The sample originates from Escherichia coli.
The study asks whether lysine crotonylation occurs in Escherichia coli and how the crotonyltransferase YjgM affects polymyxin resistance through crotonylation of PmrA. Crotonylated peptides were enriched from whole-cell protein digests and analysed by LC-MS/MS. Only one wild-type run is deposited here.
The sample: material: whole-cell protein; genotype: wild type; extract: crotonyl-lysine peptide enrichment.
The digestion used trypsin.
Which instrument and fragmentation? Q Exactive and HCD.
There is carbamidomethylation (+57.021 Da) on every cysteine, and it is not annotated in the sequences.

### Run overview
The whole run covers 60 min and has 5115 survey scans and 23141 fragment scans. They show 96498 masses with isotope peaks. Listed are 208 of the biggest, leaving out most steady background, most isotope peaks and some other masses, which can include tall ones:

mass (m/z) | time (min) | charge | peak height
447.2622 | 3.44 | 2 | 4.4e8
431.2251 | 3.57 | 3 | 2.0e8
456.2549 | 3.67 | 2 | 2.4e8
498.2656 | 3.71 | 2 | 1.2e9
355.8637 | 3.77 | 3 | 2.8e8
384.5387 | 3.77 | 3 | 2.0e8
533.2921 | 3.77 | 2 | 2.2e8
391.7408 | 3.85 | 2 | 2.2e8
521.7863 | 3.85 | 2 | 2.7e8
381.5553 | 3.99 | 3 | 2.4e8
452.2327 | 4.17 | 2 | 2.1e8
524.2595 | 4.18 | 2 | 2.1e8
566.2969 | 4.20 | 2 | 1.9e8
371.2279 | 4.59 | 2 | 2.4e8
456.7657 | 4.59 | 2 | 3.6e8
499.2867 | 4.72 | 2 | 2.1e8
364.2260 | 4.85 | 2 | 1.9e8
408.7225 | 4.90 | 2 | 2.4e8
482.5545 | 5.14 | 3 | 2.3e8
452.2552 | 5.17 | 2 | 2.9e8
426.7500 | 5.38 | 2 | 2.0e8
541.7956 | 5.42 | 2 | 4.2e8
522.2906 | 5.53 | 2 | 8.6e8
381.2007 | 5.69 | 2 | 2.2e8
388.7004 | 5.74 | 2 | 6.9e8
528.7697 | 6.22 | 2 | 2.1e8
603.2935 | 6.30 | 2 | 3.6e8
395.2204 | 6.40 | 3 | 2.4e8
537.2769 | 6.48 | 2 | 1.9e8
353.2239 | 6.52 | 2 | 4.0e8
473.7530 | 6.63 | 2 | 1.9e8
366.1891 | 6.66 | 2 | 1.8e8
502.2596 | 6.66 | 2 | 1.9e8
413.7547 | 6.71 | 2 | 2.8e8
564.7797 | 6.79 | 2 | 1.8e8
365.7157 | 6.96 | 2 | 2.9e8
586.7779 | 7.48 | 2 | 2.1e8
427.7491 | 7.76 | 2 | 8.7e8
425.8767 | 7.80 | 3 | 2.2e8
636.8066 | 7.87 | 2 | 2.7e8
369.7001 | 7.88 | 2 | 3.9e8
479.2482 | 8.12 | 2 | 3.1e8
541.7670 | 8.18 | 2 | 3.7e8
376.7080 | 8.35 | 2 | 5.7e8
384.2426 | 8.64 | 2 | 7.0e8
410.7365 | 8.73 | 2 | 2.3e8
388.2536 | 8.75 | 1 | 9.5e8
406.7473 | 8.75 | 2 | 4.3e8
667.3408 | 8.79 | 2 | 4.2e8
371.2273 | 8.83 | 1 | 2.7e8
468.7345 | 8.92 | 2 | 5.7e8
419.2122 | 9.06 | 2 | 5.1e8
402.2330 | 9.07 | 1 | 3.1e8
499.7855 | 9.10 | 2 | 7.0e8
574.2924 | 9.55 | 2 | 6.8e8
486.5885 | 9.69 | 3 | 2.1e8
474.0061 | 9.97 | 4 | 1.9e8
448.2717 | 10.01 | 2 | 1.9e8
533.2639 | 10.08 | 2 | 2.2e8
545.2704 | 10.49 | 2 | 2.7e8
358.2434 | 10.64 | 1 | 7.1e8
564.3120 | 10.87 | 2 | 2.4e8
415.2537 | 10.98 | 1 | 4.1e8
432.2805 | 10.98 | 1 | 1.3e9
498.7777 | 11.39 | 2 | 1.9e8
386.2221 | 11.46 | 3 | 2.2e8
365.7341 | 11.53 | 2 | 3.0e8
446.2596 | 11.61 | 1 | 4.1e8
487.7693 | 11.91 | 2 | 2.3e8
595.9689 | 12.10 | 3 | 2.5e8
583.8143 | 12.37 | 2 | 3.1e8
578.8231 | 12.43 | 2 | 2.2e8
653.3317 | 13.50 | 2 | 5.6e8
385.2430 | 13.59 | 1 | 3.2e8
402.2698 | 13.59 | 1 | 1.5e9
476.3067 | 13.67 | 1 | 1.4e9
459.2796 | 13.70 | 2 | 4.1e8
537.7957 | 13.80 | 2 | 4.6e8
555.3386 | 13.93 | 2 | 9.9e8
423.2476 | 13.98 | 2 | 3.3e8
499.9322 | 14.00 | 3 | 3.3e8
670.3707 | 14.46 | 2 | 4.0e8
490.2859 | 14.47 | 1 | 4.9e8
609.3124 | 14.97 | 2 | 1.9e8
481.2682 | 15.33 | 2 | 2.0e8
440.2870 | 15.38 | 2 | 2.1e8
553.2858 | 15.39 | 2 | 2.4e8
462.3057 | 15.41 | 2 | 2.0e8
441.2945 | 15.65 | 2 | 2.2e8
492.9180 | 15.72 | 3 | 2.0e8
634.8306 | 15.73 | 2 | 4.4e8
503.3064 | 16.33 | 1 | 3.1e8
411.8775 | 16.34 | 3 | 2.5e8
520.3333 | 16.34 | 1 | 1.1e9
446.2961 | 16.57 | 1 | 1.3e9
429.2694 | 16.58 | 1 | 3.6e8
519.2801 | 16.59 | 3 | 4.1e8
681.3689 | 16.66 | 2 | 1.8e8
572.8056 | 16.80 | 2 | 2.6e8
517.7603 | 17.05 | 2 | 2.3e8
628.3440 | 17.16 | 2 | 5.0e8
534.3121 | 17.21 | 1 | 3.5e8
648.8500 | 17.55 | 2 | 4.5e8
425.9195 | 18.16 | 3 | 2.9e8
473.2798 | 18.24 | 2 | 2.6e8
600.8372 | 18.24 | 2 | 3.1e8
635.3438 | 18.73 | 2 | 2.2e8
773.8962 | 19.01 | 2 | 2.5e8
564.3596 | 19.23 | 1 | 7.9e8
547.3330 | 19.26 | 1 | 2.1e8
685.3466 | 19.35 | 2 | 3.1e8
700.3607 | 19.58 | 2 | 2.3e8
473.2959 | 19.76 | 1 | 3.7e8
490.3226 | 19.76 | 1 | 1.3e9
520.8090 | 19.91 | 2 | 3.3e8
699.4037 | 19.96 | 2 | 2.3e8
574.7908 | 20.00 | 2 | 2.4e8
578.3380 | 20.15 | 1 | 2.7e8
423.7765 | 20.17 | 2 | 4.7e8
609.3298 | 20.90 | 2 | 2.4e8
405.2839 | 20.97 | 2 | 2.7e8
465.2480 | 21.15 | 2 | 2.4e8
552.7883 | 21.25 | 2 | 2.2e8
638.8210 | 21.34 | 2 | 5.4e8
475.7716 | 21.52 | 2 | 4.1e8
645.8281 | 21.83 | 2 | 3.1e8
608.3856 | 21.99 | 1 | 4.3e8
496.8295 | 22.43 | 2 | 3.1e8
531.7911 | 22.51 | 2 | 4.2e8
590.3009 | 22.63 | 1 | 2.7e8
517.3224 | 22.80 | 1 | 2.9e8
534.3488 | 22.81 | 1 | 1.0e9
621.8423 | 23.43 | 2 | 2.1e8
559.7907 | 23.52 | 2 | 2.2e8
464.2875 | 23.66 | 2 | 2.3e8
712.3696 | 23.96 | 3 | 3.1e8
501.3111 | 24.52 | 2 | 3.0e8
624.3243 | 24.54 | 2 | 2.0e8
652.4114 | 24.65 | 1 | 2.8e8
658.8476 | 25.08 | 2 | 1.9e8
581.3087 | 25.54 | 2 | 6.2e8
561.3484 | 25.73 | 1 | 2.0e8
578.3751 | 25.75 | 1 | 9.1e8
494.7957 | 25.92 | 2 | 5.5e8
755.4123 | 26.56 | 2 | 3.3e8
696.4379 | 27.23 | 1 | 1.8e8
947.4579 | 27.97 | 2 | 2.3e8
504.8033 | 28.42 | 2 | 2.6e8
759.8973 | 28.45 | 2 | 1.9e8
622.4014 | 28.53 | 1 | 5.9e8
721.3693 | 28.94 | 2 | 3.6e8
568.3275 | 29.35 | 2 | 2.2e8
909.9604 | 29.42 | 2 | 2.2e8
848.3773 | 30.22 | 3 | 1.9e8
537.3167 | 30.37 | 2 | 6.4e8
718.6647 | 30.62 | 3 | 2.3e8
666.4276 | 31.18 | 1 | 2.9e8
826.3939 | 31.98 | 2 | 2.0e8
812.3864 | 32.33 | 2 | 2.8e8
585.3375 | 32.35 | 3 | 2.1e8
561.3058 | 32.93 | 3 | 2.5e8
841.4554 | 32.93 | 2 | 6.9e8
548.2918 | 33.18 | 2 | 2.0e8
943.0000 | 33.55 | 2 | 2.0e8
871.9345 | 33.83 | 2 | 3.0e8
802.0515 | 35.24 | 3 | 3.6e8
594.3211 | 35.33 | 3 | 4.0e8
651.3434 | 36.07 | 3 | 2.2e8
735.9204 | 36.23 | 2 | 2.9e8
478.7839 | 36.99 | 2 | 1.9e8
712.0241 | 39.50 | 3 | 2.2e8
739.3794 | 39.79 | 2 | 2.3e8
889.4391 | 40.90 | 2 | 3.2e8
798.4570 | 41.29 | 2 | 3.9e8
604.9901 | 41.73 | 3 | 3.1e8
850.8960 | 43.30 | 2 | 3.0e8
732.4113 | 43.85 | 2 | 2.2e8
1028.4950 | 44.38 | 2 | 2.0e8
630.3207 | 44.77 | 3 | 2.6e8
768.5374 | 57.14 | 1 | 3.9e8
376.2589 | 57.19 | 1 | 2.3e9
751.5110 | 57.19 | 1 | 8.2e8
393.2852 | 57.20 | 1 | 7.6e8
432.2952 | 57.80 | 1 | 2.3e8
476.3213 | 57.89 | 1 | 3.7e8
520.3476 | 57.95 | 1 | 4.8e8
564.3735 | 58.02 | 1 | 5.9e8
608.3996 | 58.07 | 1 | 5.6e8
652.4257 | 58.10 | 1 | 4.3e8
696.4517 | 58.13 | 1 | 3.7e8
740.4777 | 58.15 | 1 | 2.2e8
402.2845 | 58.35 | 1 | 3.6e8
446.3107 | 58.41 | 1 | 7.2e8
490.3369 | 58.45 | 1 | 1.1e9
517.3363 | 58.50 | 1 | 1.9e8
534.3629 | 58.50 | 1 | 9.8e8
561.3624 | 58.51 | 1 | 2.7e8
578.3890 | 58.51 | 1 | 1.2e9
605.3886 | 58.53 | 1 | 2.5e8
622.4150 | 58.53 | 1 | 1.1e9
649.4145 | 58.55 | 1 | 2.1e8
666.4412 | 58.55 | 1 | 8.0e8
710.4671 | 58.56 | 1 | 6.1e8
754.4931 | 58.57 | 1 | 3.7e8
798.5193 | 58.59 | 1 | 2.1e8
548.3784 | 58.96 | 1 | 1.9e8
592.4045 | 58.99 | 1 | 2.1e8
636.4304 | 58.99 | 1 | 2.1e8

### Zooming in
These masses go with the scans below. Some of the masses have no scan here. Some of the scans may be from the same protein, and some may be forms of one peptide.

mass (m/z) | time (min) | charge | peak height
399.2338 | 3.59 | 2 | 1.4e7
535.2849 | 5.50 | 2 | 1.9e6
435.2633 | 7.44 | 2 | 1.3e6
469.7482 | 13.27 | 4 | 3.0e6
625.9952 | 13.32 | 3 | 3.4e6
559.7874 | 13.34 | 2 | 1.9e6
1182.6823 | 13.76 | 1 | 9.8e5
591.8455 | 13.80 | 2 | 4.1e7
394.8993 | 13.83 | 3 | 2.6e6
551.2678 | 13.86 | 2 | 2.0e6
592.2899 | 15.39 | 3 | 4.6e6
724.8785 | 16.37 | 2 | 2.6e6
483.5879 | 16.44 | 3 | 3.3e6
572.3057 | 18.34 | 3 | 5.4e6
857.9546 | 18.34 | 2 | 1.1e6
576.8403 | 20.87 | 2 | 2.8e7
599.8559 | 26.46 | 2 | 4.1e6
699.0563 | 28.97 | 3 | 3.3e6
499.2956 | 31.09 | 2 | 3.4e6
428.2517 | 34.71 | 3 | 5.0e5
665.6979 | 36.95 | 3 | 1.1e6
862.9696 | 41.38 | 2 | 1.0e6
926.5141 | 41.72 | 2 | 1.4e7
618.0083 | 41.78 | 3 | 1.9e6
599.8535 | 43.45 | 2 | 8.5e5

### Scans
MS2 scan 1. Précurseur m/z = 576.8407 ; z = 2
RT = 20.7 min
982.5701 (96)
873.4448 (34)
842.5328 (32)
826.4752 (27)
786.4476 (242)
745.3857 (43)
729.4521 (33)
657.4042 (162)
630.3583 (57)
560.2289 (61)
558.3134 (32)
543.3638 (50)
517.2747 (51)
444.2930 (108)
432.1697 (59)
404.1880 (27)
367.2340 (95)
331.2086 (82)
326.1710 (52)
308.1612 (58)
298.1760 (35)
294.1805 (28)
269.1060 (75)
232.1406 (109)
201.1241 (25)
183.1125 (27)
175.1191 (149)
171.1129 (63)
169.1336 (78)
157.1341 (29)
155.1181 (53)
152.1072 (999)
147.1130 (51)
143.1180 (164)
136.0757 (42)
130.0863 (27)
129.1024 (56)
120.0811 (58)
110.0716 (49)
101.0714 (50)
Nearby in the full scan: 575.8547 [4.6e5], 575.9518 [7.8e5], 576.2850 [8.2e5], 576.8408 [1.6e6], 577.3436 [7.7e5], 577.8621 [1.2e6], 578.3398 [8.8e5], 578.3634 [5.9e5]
Ion assignments:
  175.1191 y1 +R
  232.1406 y2 +G
  331.2086 y3 +V
  444.2930 y4 +I
  543.3638 y5 +V
  657.4042 y6 +N
  786.4476 y7 +E
  982.5701 y8 +K[Crotonyl]
  171.1129 b2 +GL
  367.2340 b3 +K[Crotonyl]
  143.1180 a2
Proposed sequence: GLK[Crotonyl]ENVIVGR - 99%

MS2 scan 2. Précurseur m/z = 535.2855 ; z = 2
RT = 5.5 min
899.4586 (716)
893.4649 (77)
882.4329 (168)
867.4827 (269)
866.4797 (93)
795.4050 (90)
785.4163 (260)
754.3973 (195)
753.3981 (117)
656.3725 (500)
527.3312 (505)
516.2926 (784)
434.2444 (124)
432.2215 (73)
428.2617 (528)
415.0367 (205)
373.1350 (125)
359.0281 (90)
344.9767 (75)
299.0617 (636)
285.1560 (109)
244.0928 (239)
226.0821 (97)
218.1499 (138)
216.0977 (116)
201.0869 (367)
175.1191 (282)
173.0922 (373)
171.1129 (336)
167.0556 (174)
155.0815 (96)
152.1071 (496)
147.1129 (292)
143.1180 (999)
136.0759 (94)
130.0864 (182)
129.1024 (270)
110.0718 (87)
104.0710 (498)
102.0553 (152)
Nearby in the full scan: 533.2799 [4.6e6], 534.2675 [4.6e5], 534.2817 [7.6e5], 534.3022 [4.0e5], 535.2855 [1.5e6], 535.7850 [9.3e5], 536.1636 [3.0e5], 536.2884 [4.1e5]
Ion assignments:
  175.1191 y1 +R
  428.2617 y3 +GK[Crotonyl]
  527.3312 y4 +V
  656.3725 y5 +E
  785.4163 y6 +E
  899.4586 y7 +N
  171.1129 b2 +AV
  285.1560 b3 +N
  882.4329 y7-NH3
  143.1180 a2
  373.1350 internal NEE
  102.0553 imm E
Proposed sequence: AVNEEVGK[Crotonyl]R - 99%

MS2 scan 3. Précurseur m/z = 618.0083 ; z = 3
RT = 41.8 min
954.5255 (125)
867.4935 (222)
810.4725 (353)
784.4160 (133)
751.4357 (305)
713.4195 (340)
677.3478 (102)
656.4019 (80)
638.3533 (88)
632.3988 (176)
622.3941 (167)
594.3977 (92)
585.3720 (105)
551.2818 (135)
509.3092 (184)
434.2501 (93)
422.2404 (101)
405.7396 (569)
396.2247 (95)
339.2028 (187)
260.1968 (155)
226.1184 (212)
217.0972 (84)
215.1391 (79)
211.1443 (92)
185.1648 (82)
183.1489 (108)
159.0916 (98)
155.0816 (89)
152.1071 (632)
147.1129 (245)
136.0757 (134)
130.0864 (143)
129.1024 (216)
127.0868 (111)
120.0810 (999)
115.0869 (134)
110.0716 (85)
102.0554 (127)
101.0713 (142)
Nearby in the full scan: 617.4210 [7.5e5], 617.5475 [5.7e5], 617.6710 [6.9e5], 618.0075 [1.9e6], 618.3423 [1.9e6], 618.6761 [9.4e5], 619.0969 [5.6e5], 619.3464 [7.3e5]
Ion assignments:
  147.1129 y1 +K
  260.1968 y2 +L
  656.4019 y5 +AK[Crotonyl]E
  713.4195 y6 +G
  810.4725 y7 +P
  405.7396 y7^2
  867.4935 y8 +G
  434.2501 y8^2
  954.5255 y9 +S
  211.1443 b2 +LP
  339.2028 b3 +Q
  509.3092 b5 +LG
  622.3941 b6 +I
  751.4357 b7 +E
  129.1024 y1-H2O
  130.0864 y1-NH3
  183.1489 a2
  594.3977 a6
  127.0868 internal GP-CO
  155.0816 internal GP
  226.1184 internal PQ
  396.2247 internal PQLG
  422.2404 internal PGAK[Crotonyl]
  551.2818 internal PGAK[Crotonyl]E
  638.3533 internal PQLGIE
  101.0713 imm Q
  102.0554 imm E
  120.0810 imm F
Proposed sequence: LPQLGIEFSGPGAK[Crotonyl]ELK - 90%

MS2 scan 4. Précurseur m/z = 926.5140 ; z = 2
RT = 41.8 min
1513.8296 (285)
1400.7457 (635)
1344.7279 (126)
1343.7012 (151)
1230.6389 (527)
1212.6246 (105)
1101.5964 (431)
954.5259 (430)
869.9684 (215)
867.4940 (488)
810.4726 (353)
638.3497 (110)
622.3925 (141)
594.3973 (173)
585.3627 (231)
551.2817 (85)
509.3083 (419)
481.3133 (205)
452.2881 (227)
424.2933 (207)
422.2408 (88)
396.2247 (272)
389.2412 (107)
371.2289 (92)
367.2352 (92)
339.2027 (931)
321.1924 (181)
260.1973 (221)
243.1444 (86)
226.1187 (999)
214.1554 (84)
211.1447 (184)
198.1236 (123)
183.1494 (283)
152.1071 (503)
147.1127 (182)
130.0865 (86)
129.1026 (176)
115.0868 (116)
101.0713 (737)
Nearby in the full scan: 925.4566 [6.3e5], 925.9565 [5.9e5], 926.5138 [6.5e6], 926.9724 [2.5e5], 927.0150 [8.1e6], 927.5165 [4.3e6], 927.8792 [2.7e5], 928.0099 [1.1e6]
Same neutral mass as scan 3, at another charge and at about the same time. Recurring here: that scan's b3, b5, b6, y1, y2, y7, y8 and y9.
Ion assignments:
  147.1127 y1 +K
  260.1973 y2 +L
  389.2412 y3 +E
  585.3627 y4 +K[Crotonyl]
  810.4726 y7 +PGA
  867.4940 y8 +G
  954.5259 y9 +S
  1101.5964 y10 +F
  1230.6389 y11 +E
  1400.7457 y13 +GI
  1513.8296 y14 +L
  869.9684 y16^2 +PQ
  211.1447 b2 +LP
  339.2027 b3 +Q
  452.2881 b4 +L
  509.3083 b5 +G
  622.3925 b6 +I
  129.1026 y1-H2O
  130.0865 y1-NH3
  371.2289 y3-H2O
  1212.6246 y11-H2O
  321.1924 b3-H2O
  183.1494 a2
  424.2933 a4
  481.3133 a5
  594.3973 a6
  198.1236 internal PQ-CO
  226.1187 internal PQ
  396.2247 internal PQLG
  422.2408 internal PGAK[Crotonyl]
  551.2817 internal PGAK[Crotonyl]E
  638.3497 internal PQLGIE
  101.0713 imm Q
Proposed sequence: LPQLGIEFSGPGAK[Crotonyl]ELK - 99%

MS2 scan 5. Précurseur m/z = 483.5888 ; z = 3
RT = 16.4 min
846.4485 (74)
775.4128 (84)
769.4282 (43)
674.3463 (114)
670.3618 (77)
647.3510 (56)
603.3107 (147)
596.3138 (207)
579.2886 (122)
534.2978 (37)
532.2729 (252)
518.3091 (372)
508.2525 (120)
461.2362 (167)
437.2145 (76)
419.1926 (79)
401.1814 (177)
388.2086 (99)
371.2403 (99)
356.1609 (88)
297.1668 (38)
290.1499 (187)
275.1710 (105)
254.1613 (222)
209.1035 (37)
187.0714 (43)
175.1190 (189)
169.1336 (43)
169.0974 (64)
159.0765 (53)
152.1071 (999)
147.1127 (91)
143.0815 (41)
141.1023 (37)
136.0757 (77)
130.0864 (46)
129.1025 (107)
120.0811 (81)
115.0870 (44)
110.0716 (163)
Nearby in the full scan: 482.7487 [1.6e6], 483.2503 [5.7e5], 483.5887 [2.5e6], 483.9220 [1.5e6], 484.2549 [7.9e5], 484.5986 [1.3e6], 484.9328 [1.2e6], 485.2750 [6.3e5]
Ion assignments:
  147.1127 y1 +K
  275.1710 y3 +GA
  461.2362 y5 +GE
  532.2729 y6 +A
  603.3107 y7 +A
  674.3463 y8 +A
  187.0714 b2 +DA
  437.2145 b4 +IH
  508.2525 b5 +A
  579.2886 b6 +A
  290.1499 b6^2
  775.4128 b7 +K[Crotonyl]
  388.2086 b7^2
  846.4485 b8 +A
  129.1025 y1-H2O
  130.0864 y1-NH3
  159.0765 a2
  110.0716 imm H
Proposed sequence: DAIHAAK[Crotonyl]AAAGEGAK - 99%

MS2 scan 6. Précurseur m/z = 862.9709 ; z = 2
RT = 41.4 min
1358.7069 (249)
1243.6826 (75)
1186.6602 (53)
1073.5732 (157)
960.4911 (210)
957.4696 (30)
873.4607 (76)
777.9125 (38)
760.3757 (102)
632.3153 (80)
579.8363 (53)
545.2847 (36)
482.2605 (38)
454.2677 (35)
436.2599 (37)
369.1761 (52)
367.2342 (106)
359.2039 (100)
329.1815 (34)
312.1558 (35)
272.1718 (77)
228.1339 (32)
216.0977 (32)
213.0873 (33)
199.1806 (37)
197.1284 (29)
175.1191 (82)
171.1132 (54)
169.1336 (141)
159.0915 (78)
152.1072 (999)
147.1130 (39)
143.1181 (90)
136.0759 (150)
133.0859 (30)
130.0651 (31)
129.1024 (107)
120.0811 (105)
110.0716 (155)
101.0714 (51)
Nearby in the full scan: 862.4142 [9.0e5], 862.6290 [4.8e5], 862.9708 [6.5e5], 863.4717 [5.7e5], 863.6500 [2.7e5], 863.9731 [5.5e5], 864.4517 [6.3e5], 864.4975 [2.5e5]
Ion assignments:
  175.1191 y1 +R
  272.1718 y2 +P
  359.2039 y3 +S
  545.2847 y4 +W
  632.3153 y5 +S
  760.3757 y6 +Q
  873.4607 y7 +I
  960.4911 y8 +S
  1073.5732 y9 +L
  1186.6602 y10 +L
  1243.6826 y11 +G
  1358.7069 y12 +N[Deamidated]
  777.9125 y13^2 +K[Crotonyl]
  171.1132 b2 +AV
  367.2342 b3 +K[Crotonyl]
  482.2605 b4 +N[Deamidated]
  143.1181 a2
  454.2677 a4
  216.0977 internal QS
  312.1558 internal K[Crotonyl]N[Deamidated]
  329.1815 internal SIQ
  369.1761 internal K[Crotonyl]N[Deamidated]G
  101.0714 imm Q
  159.0915 imm W
Proposed sequence: AVK[Crotonyl]N[Deamidated]GLLSIQSWSPR - 90%

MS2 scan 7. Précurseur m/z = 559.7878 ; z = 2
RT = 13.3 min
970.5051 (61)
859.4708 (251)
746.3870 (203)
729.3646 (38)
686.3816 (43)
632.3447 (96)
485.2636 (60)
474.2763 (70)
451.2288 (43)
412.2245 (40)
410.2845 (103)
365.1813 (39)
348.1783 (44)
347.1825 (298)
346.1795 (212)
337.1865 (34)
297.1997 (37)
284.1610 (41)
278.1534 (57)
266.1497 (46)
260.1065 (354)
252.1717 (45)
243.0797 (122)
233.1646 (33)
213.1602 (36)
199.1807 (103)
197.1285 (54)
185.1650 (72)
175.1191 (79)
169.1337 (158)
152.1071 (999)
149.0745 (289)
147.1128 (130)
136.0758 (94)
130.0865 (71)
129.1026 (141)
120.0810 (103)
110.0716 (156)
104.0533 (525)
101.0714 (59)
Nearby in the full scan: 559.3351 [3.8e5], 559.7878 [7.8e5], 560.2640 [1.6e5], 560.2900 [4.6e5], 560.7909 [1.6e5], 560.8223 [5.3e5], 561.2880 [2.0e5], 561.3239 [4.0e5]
Ion assignments:
  147.1128 y1 +K
  278.1534 y2 +M
  474.2763 y3 +K[Crotonyl]
  632.3447 y5 +AS
  746.3870 y6 +N
  859.4708 y7 +I
  260.1065 b2 +MQ
  129.1026 y1-H2O
  130.0865 y1-NH3
  729.3646 y6-NH3
  365.1813 y6-NH3^2
  970.5051 y8-NH3
  485.2636 y8-H2O^2
  243.0797 b2-NH3
  101.0714 imm Q
  104.0533 imm M
Proposed sequence: MQINASK[Crotonyl]MK - 99%

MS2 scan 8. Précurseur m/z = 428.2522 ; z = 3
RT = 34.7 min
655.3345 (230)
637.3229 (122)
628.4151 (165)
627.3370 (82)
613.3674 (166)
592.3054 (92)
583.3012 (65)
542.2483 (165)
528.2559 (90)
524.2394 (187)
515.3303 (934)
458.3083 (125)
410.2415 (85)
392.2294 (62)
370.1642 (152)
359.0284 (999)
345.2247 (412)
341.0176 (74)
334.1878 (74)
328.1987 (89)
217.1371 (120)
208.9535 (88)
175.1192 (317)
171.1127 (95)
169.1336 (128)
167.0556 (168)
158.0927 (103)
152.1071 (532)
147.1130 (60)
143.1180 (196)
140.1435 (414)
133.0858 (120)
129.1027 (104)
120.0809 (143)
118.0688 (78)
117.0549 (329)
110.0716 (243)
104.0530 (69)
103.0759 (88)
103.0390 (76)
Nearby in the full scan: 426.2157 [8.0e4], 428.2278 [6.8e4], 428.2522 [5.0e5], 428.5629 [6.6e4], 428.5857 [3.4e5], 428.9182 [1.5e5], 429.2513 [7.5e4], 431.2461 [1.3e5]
Ion assignments: no ion series assigned
Proposed sequence: unassigned

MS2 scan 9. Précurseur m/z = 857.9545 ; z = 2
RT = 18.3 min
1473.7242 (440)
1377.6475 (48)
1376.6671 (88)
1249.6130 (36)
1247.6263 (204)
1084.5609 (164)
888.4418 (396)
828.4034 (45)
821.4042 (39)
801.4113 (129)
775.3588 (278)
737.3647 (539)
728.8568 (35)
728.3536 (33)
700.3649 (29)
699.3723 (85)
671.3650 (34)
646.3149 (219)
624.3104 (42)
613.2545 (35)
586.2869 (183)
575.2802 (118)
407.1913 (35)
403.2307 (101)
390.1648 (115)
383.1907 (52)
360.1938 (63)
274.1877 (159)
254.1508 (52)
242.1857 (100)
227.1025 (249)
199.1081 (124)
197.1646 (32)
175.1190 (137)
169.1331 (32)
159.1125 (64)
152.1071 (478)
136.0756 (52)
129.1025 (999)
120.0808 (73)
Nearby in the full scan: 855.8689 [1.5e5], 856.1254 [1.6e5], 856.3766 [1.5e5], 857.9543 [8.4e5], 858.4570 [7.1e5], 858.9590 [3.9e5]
Ion assignments:
  175.1190 y1 +R
  274.1877 y2 +V
  403.2307 y3 +E
  575.2802 y5 +GD
  646.3149 y6 +A
  775.3588 y7 +E
  888.4418 y8 +L
  1084.5609 y9 +K[Crotonyl]
  1247.6263 y10 +Y
  624.3104 y10^2
  1376.6671 y11 +E
  1473.7242 y12 +P
  737.3647 y12^2
  801.4113 y13^2 +K
  242.1857 b2 +IK
  728.3536 y12-H2O^2
  728.8568 y12-NH3^2
  199.1081 internal PE-CO
  227.1025 internal PE
  360.1938 internal YK[Crotonyl]
  390.1648 internal PEY
  586.2869 internal PEYK[Crotonyl]
  699.3723 internal PEYK[Crotonyl]L
  136.0756 imm Y
Proposed sequence: IKPEYK[Crotonyl]LEAGDEVR - 99%

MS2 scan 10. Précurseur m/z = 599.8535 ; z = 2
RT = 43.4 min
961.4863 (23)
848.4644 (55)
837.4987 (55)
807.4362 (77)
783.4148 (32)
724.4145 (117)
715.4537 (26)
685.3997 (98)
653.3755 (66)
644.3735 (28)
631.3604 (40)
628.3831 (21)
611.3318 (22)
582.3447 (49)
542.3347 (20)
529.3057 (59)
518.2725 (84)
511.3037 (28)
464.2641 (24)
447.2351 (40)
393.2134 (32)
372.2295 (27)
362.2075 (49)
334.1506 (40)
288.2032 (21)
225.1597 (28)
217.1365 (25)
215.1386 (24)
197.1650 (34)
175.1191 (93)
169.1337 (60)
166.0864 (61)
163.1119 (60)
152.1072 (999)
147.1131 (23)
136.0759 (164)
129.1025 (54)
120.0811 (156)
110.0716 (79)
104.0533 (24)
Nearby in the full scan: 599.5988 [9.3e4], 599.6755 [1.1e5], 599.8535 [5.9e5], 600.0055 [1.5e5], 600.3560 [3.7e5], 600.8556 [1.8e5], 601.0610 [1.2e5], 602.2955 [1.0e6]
Ion assignments:
  166.0864 y1 +F
  362.2075 y2 +K[Crotonyl]
  511.3037 b4
  582.3447 b5 +A
  653.3755 b6 +A
  724.4145 b7 +A
  837.4987 b8 +L
  529.3057 y4-NH3
  110.0716 imm H
  120.0811 imm F
Proposed sequence: LFLHAAALK[Crotonyl]F - 90%

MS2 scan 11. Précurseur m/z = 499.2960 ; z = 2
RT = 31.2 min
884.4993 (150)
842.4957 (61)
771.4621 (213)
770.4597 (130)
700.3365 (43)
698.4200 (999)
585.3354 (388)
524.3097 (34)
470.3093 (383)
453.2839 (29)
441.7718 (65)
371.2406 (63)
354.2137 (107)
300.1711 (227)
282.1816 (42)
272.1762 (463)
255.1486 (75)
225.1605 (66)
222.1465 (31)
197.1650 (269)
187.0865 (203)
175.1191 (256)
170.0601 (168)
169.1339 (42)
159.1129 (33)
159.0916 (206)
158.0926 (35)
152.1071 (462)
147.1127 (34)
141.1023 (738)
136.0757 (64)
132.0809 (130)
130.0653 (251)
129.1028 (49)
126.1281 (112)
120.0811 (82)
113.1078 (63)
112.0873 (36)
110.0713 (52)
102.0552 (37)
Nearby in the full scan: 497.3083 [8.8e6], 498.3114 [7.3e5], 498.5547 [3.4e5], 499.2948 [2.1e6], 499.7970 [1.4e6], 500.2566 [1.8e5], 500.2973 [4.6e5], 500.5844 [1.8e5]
Ion assignments:
  175.1191 y1 +R
  371.2406 y2 +K[Crotonyl]
  470.3093 y3 +V
  585.3354 y4 +D
  698.4200 y5 +L
  884.4993 y6 +W
  300.1711 b2 +LW
  158.0926 y1-NH3
  354.2137 y2-NH3
  453.2839 y3-NH3
  272.1762 a2
  524.3097 internal LDVK[Crotonyl]
  112.0873 imm R-NH3
  159.0916 imm W
Proposed sequence: LWLDVK[Crotonyl]R - 99%

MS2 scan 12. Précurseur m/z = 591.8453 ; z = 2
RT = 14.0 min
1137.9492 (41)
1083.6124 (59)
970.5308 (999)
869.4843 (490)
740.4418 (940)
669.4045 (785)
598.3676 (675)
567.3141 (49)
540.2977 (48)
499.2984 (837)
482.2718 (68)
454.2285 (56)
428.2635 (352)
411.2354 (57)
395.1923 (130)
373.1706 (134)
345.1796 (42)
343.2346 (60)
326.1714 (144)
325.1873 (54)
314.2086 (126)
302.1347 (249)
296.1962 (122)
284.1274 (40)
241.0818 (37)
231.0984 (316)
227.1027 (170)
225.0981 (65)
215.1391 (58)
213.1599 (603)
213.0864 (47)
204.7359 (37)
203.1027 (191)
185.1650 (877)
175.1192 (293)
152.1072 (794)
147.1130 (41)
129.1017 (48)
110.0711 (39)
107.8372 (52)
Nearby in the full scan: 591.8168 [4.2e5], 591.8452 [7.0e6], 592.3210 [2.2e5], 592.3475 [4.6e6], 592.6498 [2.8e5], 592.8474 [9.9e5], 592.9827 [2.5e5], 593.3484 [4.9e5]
Ion assignments:
  175.1192 y1 +R
  428.2635 y3 +GK[Crotonyl]
  499.2984 y4 +A
  598.3676 y5 +V
  669.4045 y6 +A
  740.4418 y7 +A
  869.4843 y8 +E
  970.5308 y9 +T
  1083.6124 y10 +L
  213.1599 b2 +VL
  314.2086 b3 +T
  411.2354 y3-NH3
  482.2718 y4-NH3
  296.1962 b3-H2O
  567.3141 b6-H2O
  185.1650 a2
  203.1027 internal TE-CO
  213.0864 internal TE-H2O
  215.1391 internal LT
  231.0984 internal TE
  302.1347 internal TEA
  325.1873 internal AGK[Crotonyl]
  373.1706 internal TEAA
Proposed sequence: VLTEAAVAGK[Crotonyl]R - 99%

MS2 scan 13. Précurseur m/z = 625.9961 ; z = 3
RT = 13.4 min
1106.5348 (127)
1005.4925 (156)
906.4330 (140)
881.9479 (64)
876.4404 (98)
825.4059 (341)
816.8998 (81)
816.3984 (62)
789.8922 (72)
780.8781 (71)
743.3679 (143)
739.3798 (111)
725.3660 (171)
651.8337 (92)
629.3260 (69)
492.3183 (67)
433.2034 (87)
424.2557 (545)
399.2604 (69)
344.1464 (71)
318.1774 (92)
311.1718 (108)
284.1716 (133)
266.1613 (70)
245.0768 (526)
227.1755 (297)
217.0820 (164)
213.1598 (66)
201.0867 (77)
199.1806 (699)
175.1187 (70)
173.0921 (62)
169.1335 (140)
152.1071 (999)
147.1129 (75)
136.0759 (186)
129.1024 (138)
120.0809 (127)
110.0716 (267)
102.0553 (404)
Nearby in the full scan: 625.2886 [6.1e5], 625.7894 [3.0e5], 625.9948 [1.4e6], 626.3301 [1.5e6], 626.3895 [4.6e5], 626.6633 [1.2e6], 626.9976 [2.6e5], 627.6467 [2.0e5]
Ion assignments:
  147.1129 y1 +K
  284.1716 y2 +H
  739.3798 y6
  876.4404 y7 +H
  1005.4925 y8 +E
  1106.5348 y9 +T
  651.8337 y10^2 +K[Crotonyl]
  725.3660 y11^2 +F
  789.8922 y12^2 +E
  825.4059 y13^2 +A
  881.9479 y14^2 +L
  227.1755 b2 +LL
  129.1024 y1-H2O
  266.1613 y2-H2O
  780.8781 y12-H2O^2
  816.3984 y13-H2O^2
  816.8998 y13-NH3^2
  199.1806 a2
  173.0921 internal AE-CO
  201.0867 internal AE
  102.0553 imm E
  110.0716 imm H
  120.0809 imm F
Proposed sequence: LLAEFK[Crotonyl]TEHAQQQHK - 99%

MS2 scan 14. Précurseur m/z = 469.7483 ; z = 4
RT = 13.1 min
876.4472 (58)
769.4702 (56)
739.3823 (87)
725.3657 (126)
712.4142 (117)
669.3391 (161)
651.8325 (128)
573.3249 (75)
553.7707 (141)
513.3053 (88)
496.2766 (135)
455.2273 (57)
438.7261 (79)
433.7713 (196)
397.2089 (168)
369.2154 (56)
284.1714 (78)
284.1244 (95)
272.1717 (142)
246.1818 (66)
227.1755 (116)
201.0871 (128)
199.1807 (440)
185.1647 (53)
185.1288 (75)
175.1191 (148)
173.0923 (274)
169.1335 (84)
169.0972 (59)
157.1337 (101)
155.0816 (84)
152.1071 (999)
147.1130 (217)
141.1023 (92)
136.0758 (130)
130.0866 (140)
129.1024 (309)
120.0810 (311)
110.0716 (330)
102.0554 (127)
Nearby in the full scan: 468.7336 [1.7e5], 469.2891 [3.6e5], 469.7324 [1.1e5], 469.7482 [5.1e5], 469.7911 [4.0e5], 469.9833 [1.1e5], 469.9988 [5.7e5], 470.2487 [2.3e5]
Same neutral mass as scan 13, in a different charge state and at about the same time. Recurring here: that scan's b2, y1, y2, y6, y7, y10^2 and y11^2.
Ion assignments:
  147.1130 y1 +K
  284.1714 y2 +H
  739.3823 y6
  876.4472 y7 +H
  438.7261 y7^2
  553.7707 y9^2 +TE
  651.8325 y10^2 +K[Crotonyl]
  725.3657 y11^2 +F
  227.1755 b2 +LL
  129.1024 y1-H2O
  130.0866 y1-NH3
  199.1807 a2
  102.0554 imm E
  110.0716 imm H
  120.0810 imm F
Proposed sequence: LLAEFK[Crotonyl]TEHAQQQHK - 99%

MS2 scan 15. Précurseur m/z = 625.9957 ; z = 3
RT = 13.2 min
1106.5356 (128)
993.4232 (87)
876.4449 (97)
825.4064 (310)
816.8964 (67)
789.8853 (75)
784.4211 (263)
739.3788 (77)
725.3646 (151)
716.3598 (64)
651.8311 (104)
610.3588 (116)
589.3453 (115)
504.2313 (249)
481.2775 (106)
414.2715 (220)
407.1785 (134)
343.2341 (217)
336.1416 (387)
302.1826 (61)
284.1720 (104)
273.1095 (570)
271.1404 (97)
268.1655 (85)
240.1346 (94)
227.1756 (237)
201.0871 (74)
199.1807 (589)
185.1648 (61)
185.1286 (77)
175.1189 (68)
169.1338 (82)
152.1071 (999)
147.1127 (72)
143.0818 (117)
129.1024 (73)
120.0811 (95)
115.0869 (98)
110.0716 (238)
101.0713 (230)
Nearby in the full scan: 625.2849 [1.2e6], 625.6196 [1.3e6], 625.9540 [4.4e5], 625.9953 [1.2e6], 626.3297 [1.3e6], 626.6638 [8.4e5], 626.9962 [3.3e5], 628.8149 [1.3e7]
The same neutral mass as scan 14, in a different charge state and at about the same time. Recurring here: scan 14's b2, y1, y2, y6, y7, y10^2 and y11^2.
Ion assignments:
  147.1127 y1 +K
  284.1720 y2 +H
  739.3788 y6
  876.4449 y7 +H
  1106.5356 y9 +TE
  651.8311 y10^2 +K[Crotonyl]
  725.3646 y11^2 +F
  789.8853 y12^2 +E
  825.4064 y13^2 +A
  227.1756 b2 +LL
  129.1024 y1-H2O
  716.3598 y11-H2O^2
  816.8964 y13-NH3^2
  199.1807 a2
  101.0713 imm Q
  110.0716 imm H
  120.0811 imm F
Proposed sequence: LLAEFK[Crotonyl]TEHAQQQHK - 99%

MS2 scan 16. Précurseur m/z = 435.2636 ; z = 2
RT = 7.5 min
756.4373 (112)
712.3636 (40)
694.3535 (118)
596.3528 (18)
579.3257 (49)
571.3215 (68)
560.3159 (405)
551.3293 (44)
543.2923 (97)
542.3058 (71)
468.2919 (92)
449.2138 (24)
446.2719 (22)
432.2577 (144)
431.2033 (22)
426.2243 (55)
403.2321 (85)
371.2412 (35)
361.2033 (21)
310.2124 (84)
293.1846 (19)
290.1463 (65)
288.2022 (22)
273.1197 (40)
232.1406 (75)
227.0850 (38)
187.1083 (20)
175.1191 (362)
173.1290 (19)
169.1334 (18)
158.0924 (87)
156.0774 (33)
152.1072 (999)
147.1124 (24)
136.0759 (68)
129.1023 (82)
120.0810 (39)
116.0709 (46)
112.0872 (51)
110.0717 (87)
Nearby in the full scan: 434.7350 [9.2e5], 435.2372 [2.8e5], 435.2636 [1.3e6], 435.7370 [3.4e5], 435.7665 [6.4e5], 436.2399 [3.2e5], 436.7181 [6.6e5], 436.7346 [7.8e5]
Ion assignments:
  175.1191 y1 +R
  232.1406 y2 +G
  432.2577 y4 +SL
  560.3159 y5 +Q
  756.4373 y6 +K[Crotonyl]
  310.2124 b2 +LK[Crotonyl]
  158.0924 y1-NH3
  542.3058 y5-H2O
  543.2923 y5-NH3
  293.1846 b2-NH3
  112.0872 imm R-NH3
Proposed sequence: LK[Crotonyl]QSLGR - 95%

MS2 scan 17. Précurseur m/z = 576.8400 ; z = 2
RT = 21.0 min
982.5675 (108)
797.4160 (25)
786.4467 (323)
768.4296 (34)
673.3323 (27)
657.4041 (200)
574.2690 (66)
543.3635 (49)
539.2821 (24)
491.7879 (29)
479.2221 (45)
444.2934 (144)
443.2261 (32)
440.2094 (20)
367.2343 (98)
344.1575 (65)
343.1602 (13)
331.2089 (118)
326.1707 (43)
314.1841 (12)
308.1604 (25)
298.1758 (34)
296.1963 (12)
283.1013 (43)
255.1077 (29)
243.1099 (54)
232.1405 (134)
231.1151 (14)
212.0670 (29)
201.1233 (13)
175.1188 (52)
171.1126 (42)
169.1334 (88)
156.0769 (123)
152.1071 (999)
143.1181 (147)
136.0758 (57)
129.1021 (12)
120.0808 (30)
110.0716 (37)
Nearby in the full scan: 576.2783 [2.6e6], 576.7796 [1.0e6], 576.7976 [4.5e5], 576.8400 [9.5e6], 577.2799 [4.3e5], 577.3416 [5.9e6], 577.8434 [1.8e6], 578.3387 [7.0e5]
The same precursor as scan 1 and at about the same time. Shared peaks include scan 1's y1, y2, y3, y4, y5, y6, y7 and y8.
Ion assignments:
  175.1188 y1 +R
  232.1405 y2 +G
  331.2089 y3 +V
  444.2934 y4 +I
  543.3635 y5 +V
  657.4041 y6 +N
  786.4467 y7 +E
  982.5675 y8 +K[Crotonyl]
  491.7879 y8^2
  171.1126 b2 +GL
  367.2343 b3 +K[Crotonyl]
  314.1841 y3-NH3
  768.4296 y7-H2O
  143.1181 a2
  298.1758 internal K[Crotonyl]E-CO
  308.1604 internal K[Crotonyl]E-H2O
  326.1707 internal K[Crotonyl]E
  343.1602 internal ENV
  539.2821 internal K[Crotonyl]ENV
Proposed sequence: GLK[Crotonyl]ENVIVGR - 99%

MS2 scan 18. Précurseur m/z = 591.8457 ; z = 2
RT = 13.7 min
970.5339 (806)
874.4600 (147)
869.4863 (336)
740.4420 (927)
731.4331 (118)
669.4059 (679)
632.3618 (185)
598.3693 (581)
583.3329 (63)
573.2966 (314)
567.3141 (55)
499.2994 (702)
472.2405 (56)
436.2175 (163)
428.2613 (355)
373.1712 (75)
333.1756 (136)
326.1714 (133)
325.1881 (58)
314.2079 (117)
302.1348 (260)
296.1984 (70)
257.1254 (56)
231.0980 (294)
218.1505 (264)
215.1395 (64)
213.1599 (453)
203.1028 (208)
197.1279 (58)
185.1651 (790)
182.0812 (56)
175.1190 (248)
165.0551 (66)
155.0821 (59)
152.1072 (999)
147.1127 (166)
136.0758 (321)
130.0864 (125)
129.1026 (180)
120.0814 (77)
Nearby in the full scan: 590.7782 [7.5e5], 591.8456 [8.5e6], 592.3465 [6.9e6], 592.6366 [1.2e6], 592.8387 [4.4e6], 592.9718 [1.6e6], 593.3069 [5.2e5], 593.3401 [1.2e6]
The same precursor as scan 12 and at about the same time. The peaks in common include scan 12's y1, y3, y4, y5, y6, y7, y8 and y9.
Ion assignments:
  175.1190 y1 +R
  428.2613 y3 +GK[Crotonyl]
  499.2994 y4 +A
  598.3693 y5 +V
  669.4059 y6 +A
  740.4420 y7 +A
  869.4863 y8 +E
  970.5339 y9 +T
  213.1599 b2 +VL
  314.2079 b3 +T
  296.1984 b3-H2O
  567.3141 b6-H2O
  185.1651 a2
  583.3329 parent-NH3^2
  197.1279 internal LT-H2O
  203.1028 internal TE-CO
  215.1395 internal LT
  231.0980 internal TE
  302.1348 internal TEA
  325.1881 internal AGK[Crotonyl]
  373.1712 internal TEAA
Proposed sequence: VLTEAAVAGK[Crotonyl]R - 99%

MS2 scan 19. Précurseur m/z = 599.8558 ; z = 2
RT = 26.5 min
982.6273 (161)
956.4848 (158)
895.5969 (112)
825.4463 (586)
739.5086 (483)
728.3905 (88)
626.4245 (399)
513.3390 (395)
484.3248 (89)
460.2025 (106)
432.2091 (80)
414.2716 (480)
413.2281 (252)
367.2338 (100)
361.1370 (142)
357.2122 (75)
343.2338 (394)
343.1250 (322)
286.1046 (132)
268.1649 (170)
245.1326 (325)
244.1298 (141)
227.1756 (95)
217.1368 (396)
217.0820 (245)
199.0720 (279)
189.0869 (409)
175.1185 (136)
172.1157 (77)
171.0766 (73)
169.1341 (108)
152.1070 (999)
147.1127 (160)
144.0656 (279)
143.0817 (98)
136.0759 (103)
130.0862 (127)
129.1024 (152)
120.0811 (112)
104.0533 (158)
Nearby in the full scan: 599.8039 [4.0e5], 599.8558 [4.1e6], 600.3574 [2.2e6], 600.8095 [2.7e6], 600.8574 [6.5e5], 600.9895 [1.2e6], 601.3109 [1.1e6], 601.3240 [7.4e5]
Ion assignments:
  147.1127 y1 +K
  343.2338 y2 +K[Crotonyl]
  414.2716 y3 +A
  513.3390 y4 +V
  626.4245 y5 +L
  739.5086 y6 +L
  895.5969 y8 +GV
  982.6273 y9 +S
  217.0820 b2 +DT
  361.1370 b4 +SG
  460.2025 b5 +V
  129.1024 y1-H2O
  130.0862 y1-NH3
  199.0720 b2-H2O
  286.1046 b3-H2O
  343.1250 b4-H2O
  189.0869 a2
  432.2091 a5
  227.1756 internal LL
  244.1298 internal SGV
  268.1649 internal AK[Crotonyl]
  357.2122 internal SGVL
  367.2338 internal VAK[Crotonyl]
Proposed sequence: DTSGVLLVAK[Crotonyl]K - 99%

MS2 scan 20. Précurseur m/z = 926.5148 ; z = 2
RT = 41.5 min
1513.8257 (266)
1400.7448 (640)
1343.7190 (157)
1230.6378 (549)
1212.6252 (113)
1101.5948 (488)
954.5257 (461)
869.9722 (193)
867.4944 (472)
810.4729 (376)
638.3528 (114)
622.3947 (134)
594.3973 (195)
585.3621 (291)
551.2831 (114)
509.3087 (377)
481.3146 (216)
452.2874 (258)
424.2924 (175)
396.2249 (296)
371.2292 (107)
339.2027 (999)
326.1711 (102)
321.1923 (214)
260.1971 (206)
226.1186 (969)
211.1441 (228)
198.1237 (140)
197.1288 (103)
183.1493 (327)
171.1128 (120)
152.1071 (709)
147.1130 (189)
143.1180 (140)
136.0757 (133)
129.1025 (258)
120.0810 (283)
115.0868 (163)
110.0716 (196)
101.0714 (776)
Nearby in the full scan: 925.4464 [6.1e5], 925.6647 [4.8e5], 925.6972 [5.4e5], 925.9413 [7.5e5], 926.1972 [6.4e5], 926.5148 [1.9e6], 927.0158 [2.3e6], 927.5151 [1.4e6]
The same precursor as scan 4 and at about the same time. Recurring here: scan 4's y7, y8, y9, y10, y11, y13, y14 and y16^2.
Ion assignments:
  147.1130 y1 +K
  260.1971 y2 +L
  585.3621 y4 +K[Crotonyl]E
  810.4729 y7 +PGA
  867.4944 y8 +G
  954.5257 y9 +S
  1101.5948 y10 +F
  1230.6378 y11 +E
  1343.7190 y12 +I
  1400.7448 y13 +G
  1513.8257 y14 +L
  869.9722 y16^2 +PQ
  211.1441 b2 +LP
  339.2027 b3 +Q
  452.2874 b4 +L
  509.3087 b5 +G
  622.3947 b6 +I
  129.1025 y1-H2O
  371.2292 y3-H2O
  1212.6252 y11-H2O
  321.1923 b3-H2O
  183.1493 a2
  424.2924 a4
  481.3146 a5
  594.3973 a6
  143.1180 internal LG-CO
  171.1128 internal LG
  198.1237 internal PQ-CO
  226.1186 internal PQ
  326.1711 internal K[Crotonyl]E
  396.2249 internal PQLG
  551.2831 internal PGAK[Crotonyl]E
  638.3528 internal PQLGIE
  101.0714 imm Q
  120.0810 imm F
Proposed sequence: LPQLGIEFSGPGAK[Crotonyl]ELK - 99%

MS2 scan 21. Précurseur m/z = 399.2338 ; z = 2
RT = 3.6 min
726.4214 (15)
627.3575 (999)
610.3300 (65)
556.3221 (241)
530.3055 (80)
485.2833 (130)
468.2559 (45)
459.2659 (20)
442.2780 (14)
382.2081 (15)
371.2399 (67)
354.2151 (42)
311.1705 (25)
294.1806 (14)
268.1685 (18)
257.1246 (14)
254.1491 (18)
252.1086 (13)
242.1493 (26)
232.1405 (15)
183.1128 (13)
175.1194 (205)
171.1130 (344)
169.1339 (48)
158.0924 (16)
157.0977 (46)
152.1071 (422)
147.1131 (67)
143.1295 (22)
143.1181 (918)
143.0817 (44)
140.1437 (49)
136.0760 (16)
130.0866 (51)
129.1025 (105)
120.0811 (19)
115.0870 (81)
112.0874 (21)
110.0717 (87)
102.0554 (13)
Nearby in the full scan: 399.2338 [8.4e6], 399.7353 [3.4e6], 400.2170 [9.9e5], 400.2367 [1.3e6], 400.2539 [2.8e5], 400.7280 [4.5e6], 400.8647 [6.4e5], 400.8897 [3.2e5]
Ion assignments:
  175.1194 y1 +R
  371.2399 y2 +K[Crotonyl]
  485.2833 y3 +N
  556.3221 y4 +A
  627.3575 y5 +A
  726.4214 y6 +V
  171.1130 b2 +AV
  242.1493 b3 +A
  158.0924 y1-NH3
  354.2151 y2-NH3
  468.2559 y3-NH3
  610.3300 y5-NH3
  143.1181 a2
  115.0870 internal AA-CO
  143.0817 internal AA
  257.1246 internal AAN
  311.1705 internal NK[Crotonyl]
  382.2081 internal ANK[Crotonyl]
  112.0874 imm R-NH3
Proposed sequence: AVAANK[Crotonyl]R - 99%

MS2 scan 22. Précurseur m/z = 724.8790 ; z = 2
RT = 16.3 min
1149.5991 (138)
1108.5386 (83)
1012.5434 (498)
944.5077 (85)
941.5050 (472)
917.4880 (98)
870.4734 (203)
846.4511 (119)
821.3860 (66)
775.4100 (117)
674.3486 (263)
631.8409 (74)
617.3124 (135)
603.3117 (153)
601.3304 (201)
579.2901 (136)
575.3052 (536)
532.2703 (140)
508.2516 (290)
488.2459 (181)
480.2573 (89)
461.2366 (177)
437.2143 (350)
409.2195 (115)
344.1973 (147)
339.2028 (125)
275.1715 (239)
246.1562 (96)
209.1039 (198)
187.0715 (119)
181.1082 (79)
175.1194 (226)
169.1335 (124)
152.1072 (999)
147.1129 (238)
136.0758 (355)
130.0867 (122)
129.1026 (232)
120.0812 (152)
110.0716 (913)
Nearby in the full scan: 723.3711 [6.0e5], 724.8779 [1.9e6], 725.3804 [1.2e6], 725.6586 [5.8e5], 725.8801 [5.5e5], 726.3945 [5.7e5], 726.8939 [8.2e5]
Same neutral mass as scan 5, in a different charge state and at about the same time. The peaks in common include scan 5's b7, b8, y1, y3, y5, y6, y7 and y8.
Ion assignments:
  147.1129 y1 +K
  275.1715 y3 +GA
  461.2366 y5 +GE
  532.2703 y6 +A
  603.3117 y7 +A
  674.3486 y8 +A
  870.4734 y9 +K[Crotonyl]
  941.5050 y10 +A
  1012.5434 y11 +A
  1149.5991 y12 +H
  575.3052 y12^2
  631.8409 y13^2 +I
  187.0715 b2 +DA
  437.2143 b4 +IH
  508.2516 b5 +A
  579.2901 b6 +A
  775.4100 b7 +K[Crotonyl]
  846.4511 b8 +A
  917.4880 b9 +A
  129.1026 y1-H2O
  130.0867 y1-NH3
  409.2195 a4
  480.2573 a5
  181.1082 internal HA-CO
  209.1039 internal HA
  339.2028 internal AAK[Crotonyl]
  110.0716 imm H
Proposed sequence: DAIHAAK[Crotonyl]AAAGEGAK - 99%

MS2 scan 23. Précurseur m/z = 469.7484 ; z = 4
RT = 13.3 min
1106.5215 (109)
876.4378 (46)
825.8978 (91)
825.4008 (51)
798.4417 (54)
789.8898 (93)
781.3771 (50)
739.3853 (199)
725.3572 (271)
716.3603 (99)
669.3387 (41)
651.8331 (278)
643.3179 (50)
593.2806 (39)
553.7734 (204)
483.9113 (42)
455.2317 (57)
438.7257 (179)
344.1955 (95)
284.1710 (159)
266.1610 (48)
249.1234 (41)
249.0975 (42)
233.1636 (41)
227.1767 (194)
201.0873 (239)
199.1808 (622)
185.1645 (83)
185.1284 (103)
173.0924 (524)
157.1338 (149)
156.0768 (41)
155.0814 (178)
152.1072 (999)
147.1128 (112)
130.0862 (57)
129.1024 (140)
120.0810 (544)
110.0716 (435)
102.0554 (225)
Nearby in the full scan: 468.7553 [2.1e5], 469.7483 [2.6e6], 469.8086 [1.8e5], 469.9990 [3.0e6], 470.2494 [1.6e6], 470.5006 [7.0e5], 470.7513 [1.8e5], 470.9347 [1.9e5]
Same precursor as scan 14 and at about the same time. Shared peaks include scan 14's y1, y2, y6, y7, y7^2, y9^2, y10^2 and y11^2.
Ion assignments:
  147.1128 y1 +K
  284.1710 y2 +H
  739.3853 y6
  876.4378 y7 +H
  438.7257 y7^2
  1106.5215 y9 +TE
  553.7734 y9^2
  651.8331 y10^2 +K[Crotonyl]
  725.3572 y11^2 +F
  483.9113 y11^3
  789.8898 y12^2 +E
  825.4008 y13^2 +A
  227.1767 b2 +LL
  129.1024 y1-H2O
  130.0862 y1-NH3
  266.1610 y2-H2O
  643.3179 y10-NH3^2
  716.3603 y11-H2O^2
  781.3771 y12-NH3^2
  199.1808 a2
  157.1338 internal LA-CO
  173.0924 internal AE-CO
  185.1284 internal LA
  201.0873 internal AE
  344.1955 internal FK[Crotonyl]
  102.0554 imm E
  110.0716 imm H
  120.0810 imm F
  825.8978 y13^2 iso1
Proposed sequence: LLAEFK[Crotonyl]TEHAQQQHK - 99%

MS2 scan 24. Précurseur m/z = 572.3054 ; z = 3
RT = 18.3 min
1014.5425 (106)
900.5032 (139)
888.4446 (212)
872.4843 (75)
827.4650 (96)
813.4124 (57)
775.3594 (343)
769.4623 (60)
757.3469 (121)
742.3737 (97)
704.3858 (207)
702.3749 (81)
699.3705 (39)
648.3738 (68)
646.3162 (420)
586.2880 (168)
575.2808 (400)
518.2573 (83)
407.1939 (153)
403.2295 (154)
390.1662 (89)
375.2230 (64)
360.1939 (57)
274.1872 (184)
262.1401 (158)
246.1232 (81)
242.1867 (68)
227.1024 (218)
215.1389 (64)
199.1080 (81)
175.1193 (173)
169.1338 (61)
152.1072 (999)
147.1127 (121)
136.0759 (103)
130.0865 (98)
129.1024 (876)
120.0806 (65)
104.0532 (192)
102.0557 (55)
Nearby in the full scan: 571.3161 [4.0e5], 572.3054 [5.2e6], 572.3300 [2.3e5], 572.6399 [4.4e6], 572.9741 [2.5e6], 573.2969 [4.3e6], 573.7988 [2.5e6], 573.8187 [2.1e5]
The same neutral mass as scan 9, at another charge and at about the same time. Recurring here: scan 9's b2, y1, y2, y3, y5, y6, y7 and y8.
Ion assignments:
  175.1193 y1 +R
  274.1872 y2 +V
  403.2295 y3 +E
  518.2573 y4 +D
  575.2808 y5 +G
  646.3162 y6 +A
  775.3594 y7 +E
  888.4446 y8 +L
  242.1867 b2 +IK
  827.4650 b6
  757.3469 y7-H2O
  390.1662 internal PEY
  586.2880 internal PEYK[Crotonyl]
  699.3705 internal PEYK[Crotonyl]L
  102.0557 imm E
  136.0759 imm Y
Proposed sequence: IKPEYK[Crotonyl]LEAGDEVR - 95%

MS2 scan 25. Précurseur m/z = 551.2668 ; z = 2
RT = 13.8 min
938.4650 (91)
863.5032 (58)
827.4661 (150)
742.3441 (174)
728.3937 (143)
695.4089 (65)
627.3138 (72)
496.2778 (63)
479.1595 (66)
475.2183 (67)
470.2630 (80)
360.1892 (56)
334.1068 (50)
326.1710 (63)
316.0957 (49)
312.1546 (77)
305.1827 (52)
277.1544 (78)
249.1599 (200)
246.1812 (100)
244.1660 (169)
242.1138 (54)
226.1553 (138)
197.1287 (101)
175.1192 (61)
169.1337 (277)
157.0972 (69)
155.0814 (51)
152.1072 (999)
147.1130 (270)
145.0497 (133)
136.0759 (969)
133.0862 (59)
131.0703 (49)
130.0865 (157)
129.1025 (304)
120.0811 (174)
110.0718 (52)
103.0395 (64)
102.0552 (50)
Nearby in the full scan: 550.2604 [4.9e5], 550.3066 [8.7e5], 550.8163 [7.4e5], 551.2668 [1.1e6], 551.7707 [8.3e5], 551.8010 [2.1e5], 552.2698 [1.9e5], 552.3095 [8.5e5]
Ion assignments:
  147.1130 y1 +K
  246.1812 y2 +V
  496.2778 y4 +SY
  627.3138 y5 +M
  742.3441 y6 +D
  938.4650 y7 +K[Crotonyl]
  360.1892 b2 +YK[Crotonyl]
  475.2183 b3 +D
  129.1025 y1-H2O
  130.0865 y1-NH3
  316.0957 internal DMS-H2O
  334.1068 internal DMS
  136.0759 imm Y
Proposed sequence: YK[Crotonyl]DMSYVK - 99%

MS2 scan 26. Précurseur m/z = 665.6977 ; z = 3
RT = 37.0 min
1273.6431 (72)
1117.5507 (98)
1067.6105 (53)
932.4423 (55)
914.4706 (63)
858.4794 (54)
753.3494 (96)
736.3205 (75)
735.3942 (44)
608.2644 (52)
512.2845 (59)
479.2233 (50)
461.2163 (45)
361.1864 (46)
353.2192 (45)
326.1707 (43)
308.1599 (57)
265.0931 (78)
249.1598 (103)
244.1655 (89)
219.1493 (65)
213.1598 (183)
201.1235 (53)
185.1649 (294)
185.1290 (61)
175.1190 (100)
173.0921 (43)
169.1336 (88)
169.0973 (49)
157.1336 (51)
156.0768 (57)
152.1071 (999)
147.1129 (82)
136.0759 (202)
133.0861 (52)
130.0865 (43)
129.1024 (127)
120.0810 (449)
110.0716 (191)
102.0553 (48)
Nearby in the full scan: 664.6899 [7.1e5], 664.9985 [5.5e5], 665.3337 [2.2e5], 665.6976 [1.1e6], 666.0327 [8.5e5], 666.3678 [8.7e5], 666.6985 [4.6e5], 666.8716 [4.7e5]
Ion assignments:
  147.1129 y1 +K
  512.2845 y4 +HVE
  1117.5507 y9
  1273.6431 y11 +GV
  213.1598 b2 +IV
  129.1024 y1-H2O
  130.0865 y1-NH3
  185.1649 a2
  353.2192 internal K[Crotonyl]GV
  102.0553 imm E
  110.0716 imm H
  120.0810 imm F
Proposed sequence: IVLAEK[Crotonyl]GVSFEIEHVEK - 90%

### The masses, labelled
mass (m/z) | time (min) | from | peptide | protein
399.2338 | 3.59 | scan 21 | AVAANK[Crotonyl]R | sspA
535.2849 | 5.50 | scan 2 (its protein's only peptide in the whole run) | AVNEEVGK[Crotonyl]R | garD (rests on one peptide)
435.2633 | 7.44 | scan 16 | LK[Crotonyl]QSLGR | trmD
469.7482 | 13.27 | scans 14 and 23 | LLAEFK[Crotonyl]TEHAQQQHK | trmD
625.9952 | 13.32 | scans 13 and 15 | LLAEFK[Crotonyl]TEHAQQQHK | trmD
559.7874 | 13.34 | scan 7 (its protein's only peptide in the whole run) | MQINASK[Crotonyl]MK | rcsF (rests on one peptide)
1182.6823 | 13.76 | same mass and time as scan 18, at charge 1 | VLTEAAVAGK[Crotonyl]R | rpoC
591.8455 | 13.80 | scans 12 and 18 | VLTEAAVAGK[Crotonyl]R | rpoC
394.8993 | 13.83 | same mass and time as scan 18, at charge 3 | VLTEAAVAGK[Crotonyl]R | rpoC
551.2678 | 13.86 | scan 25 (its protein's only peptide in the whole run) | YK[Crotonyl]DMSYVK | rlhA (rests on one peptide)
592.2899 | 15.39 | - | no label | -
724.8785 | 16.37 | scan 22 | DAIHAAK[Crotonyl]AAAGEGAK | trmD
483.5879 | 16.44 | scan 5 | DAIHAAK[Crotonyl]AAAGEGAK | trmD
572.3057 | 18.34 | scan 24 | IKPEYK[Crotonyl]LEAGDEVR | rluC
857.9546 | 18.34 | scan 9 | IKPEYK[Crotonyl]LEAGDEVR | rluC
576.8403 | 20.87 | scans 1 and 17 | GLK[Crotonyl]ENVIVGR | rpoC
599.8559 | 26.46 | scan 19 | DTSGVLLVAK[Crotonyl]K | rluC
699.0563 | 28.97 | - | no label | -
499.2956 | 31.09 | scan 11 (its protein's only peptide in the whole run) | LWLDVK[Crotonyl]R | yfaY (rests on one peptide)
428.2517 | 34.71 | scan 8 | no label | -
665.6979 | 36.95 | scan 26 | IVLAEK[Crotonyl]GVSFEIEHVEK | sspA
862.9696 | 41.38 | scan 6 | AVK[Crotonyl]N[Deamidated]GLLSIQSWSPR | trmD
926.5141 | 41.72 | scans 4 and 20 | LPQLGIEFSGPGAK[Crotonyl]ELK | sspA
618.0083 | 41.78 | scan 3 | LPQLGIEFSGPGAK[Crotonyl]ELK | sspA
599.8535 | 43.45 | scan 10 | LFLHAAALK[Crotonyl]F | rluC

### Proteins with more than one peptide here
- Scans 1, 12, 17 and 18: 2 peptides of DNA-directed RNA polymerase subunit beta' (rpoC, P0A8T8). These scans cover residues 1331-1341 and 1346-1355 of its 1407 residues.
- Scans 3, 4, 20, 21 and 26: 3 peptides of Stringent starvation protein A (sspA, P0ACA5). These scans cover residues 2-8, 27-43 and 168-184 of its 212 residues.
- Scans 5, 6, 13, 14, 15, 16, 22 and 23: 4 peptides of tRNA (guanine-N(1)-)-methyltransferase (trmD, P0A875). These scans cover residues 25-39, 69-83, 209-215 and 236-250 of its 255 residues.
- Scans 9, 10, 19 and 24: 3 peptides of Ribosomal large subunit pseudouridine synthase C (rluC, Q8X8J3). These scans cover residues 54-67, 146-156 and 280-289 of its 319 residues.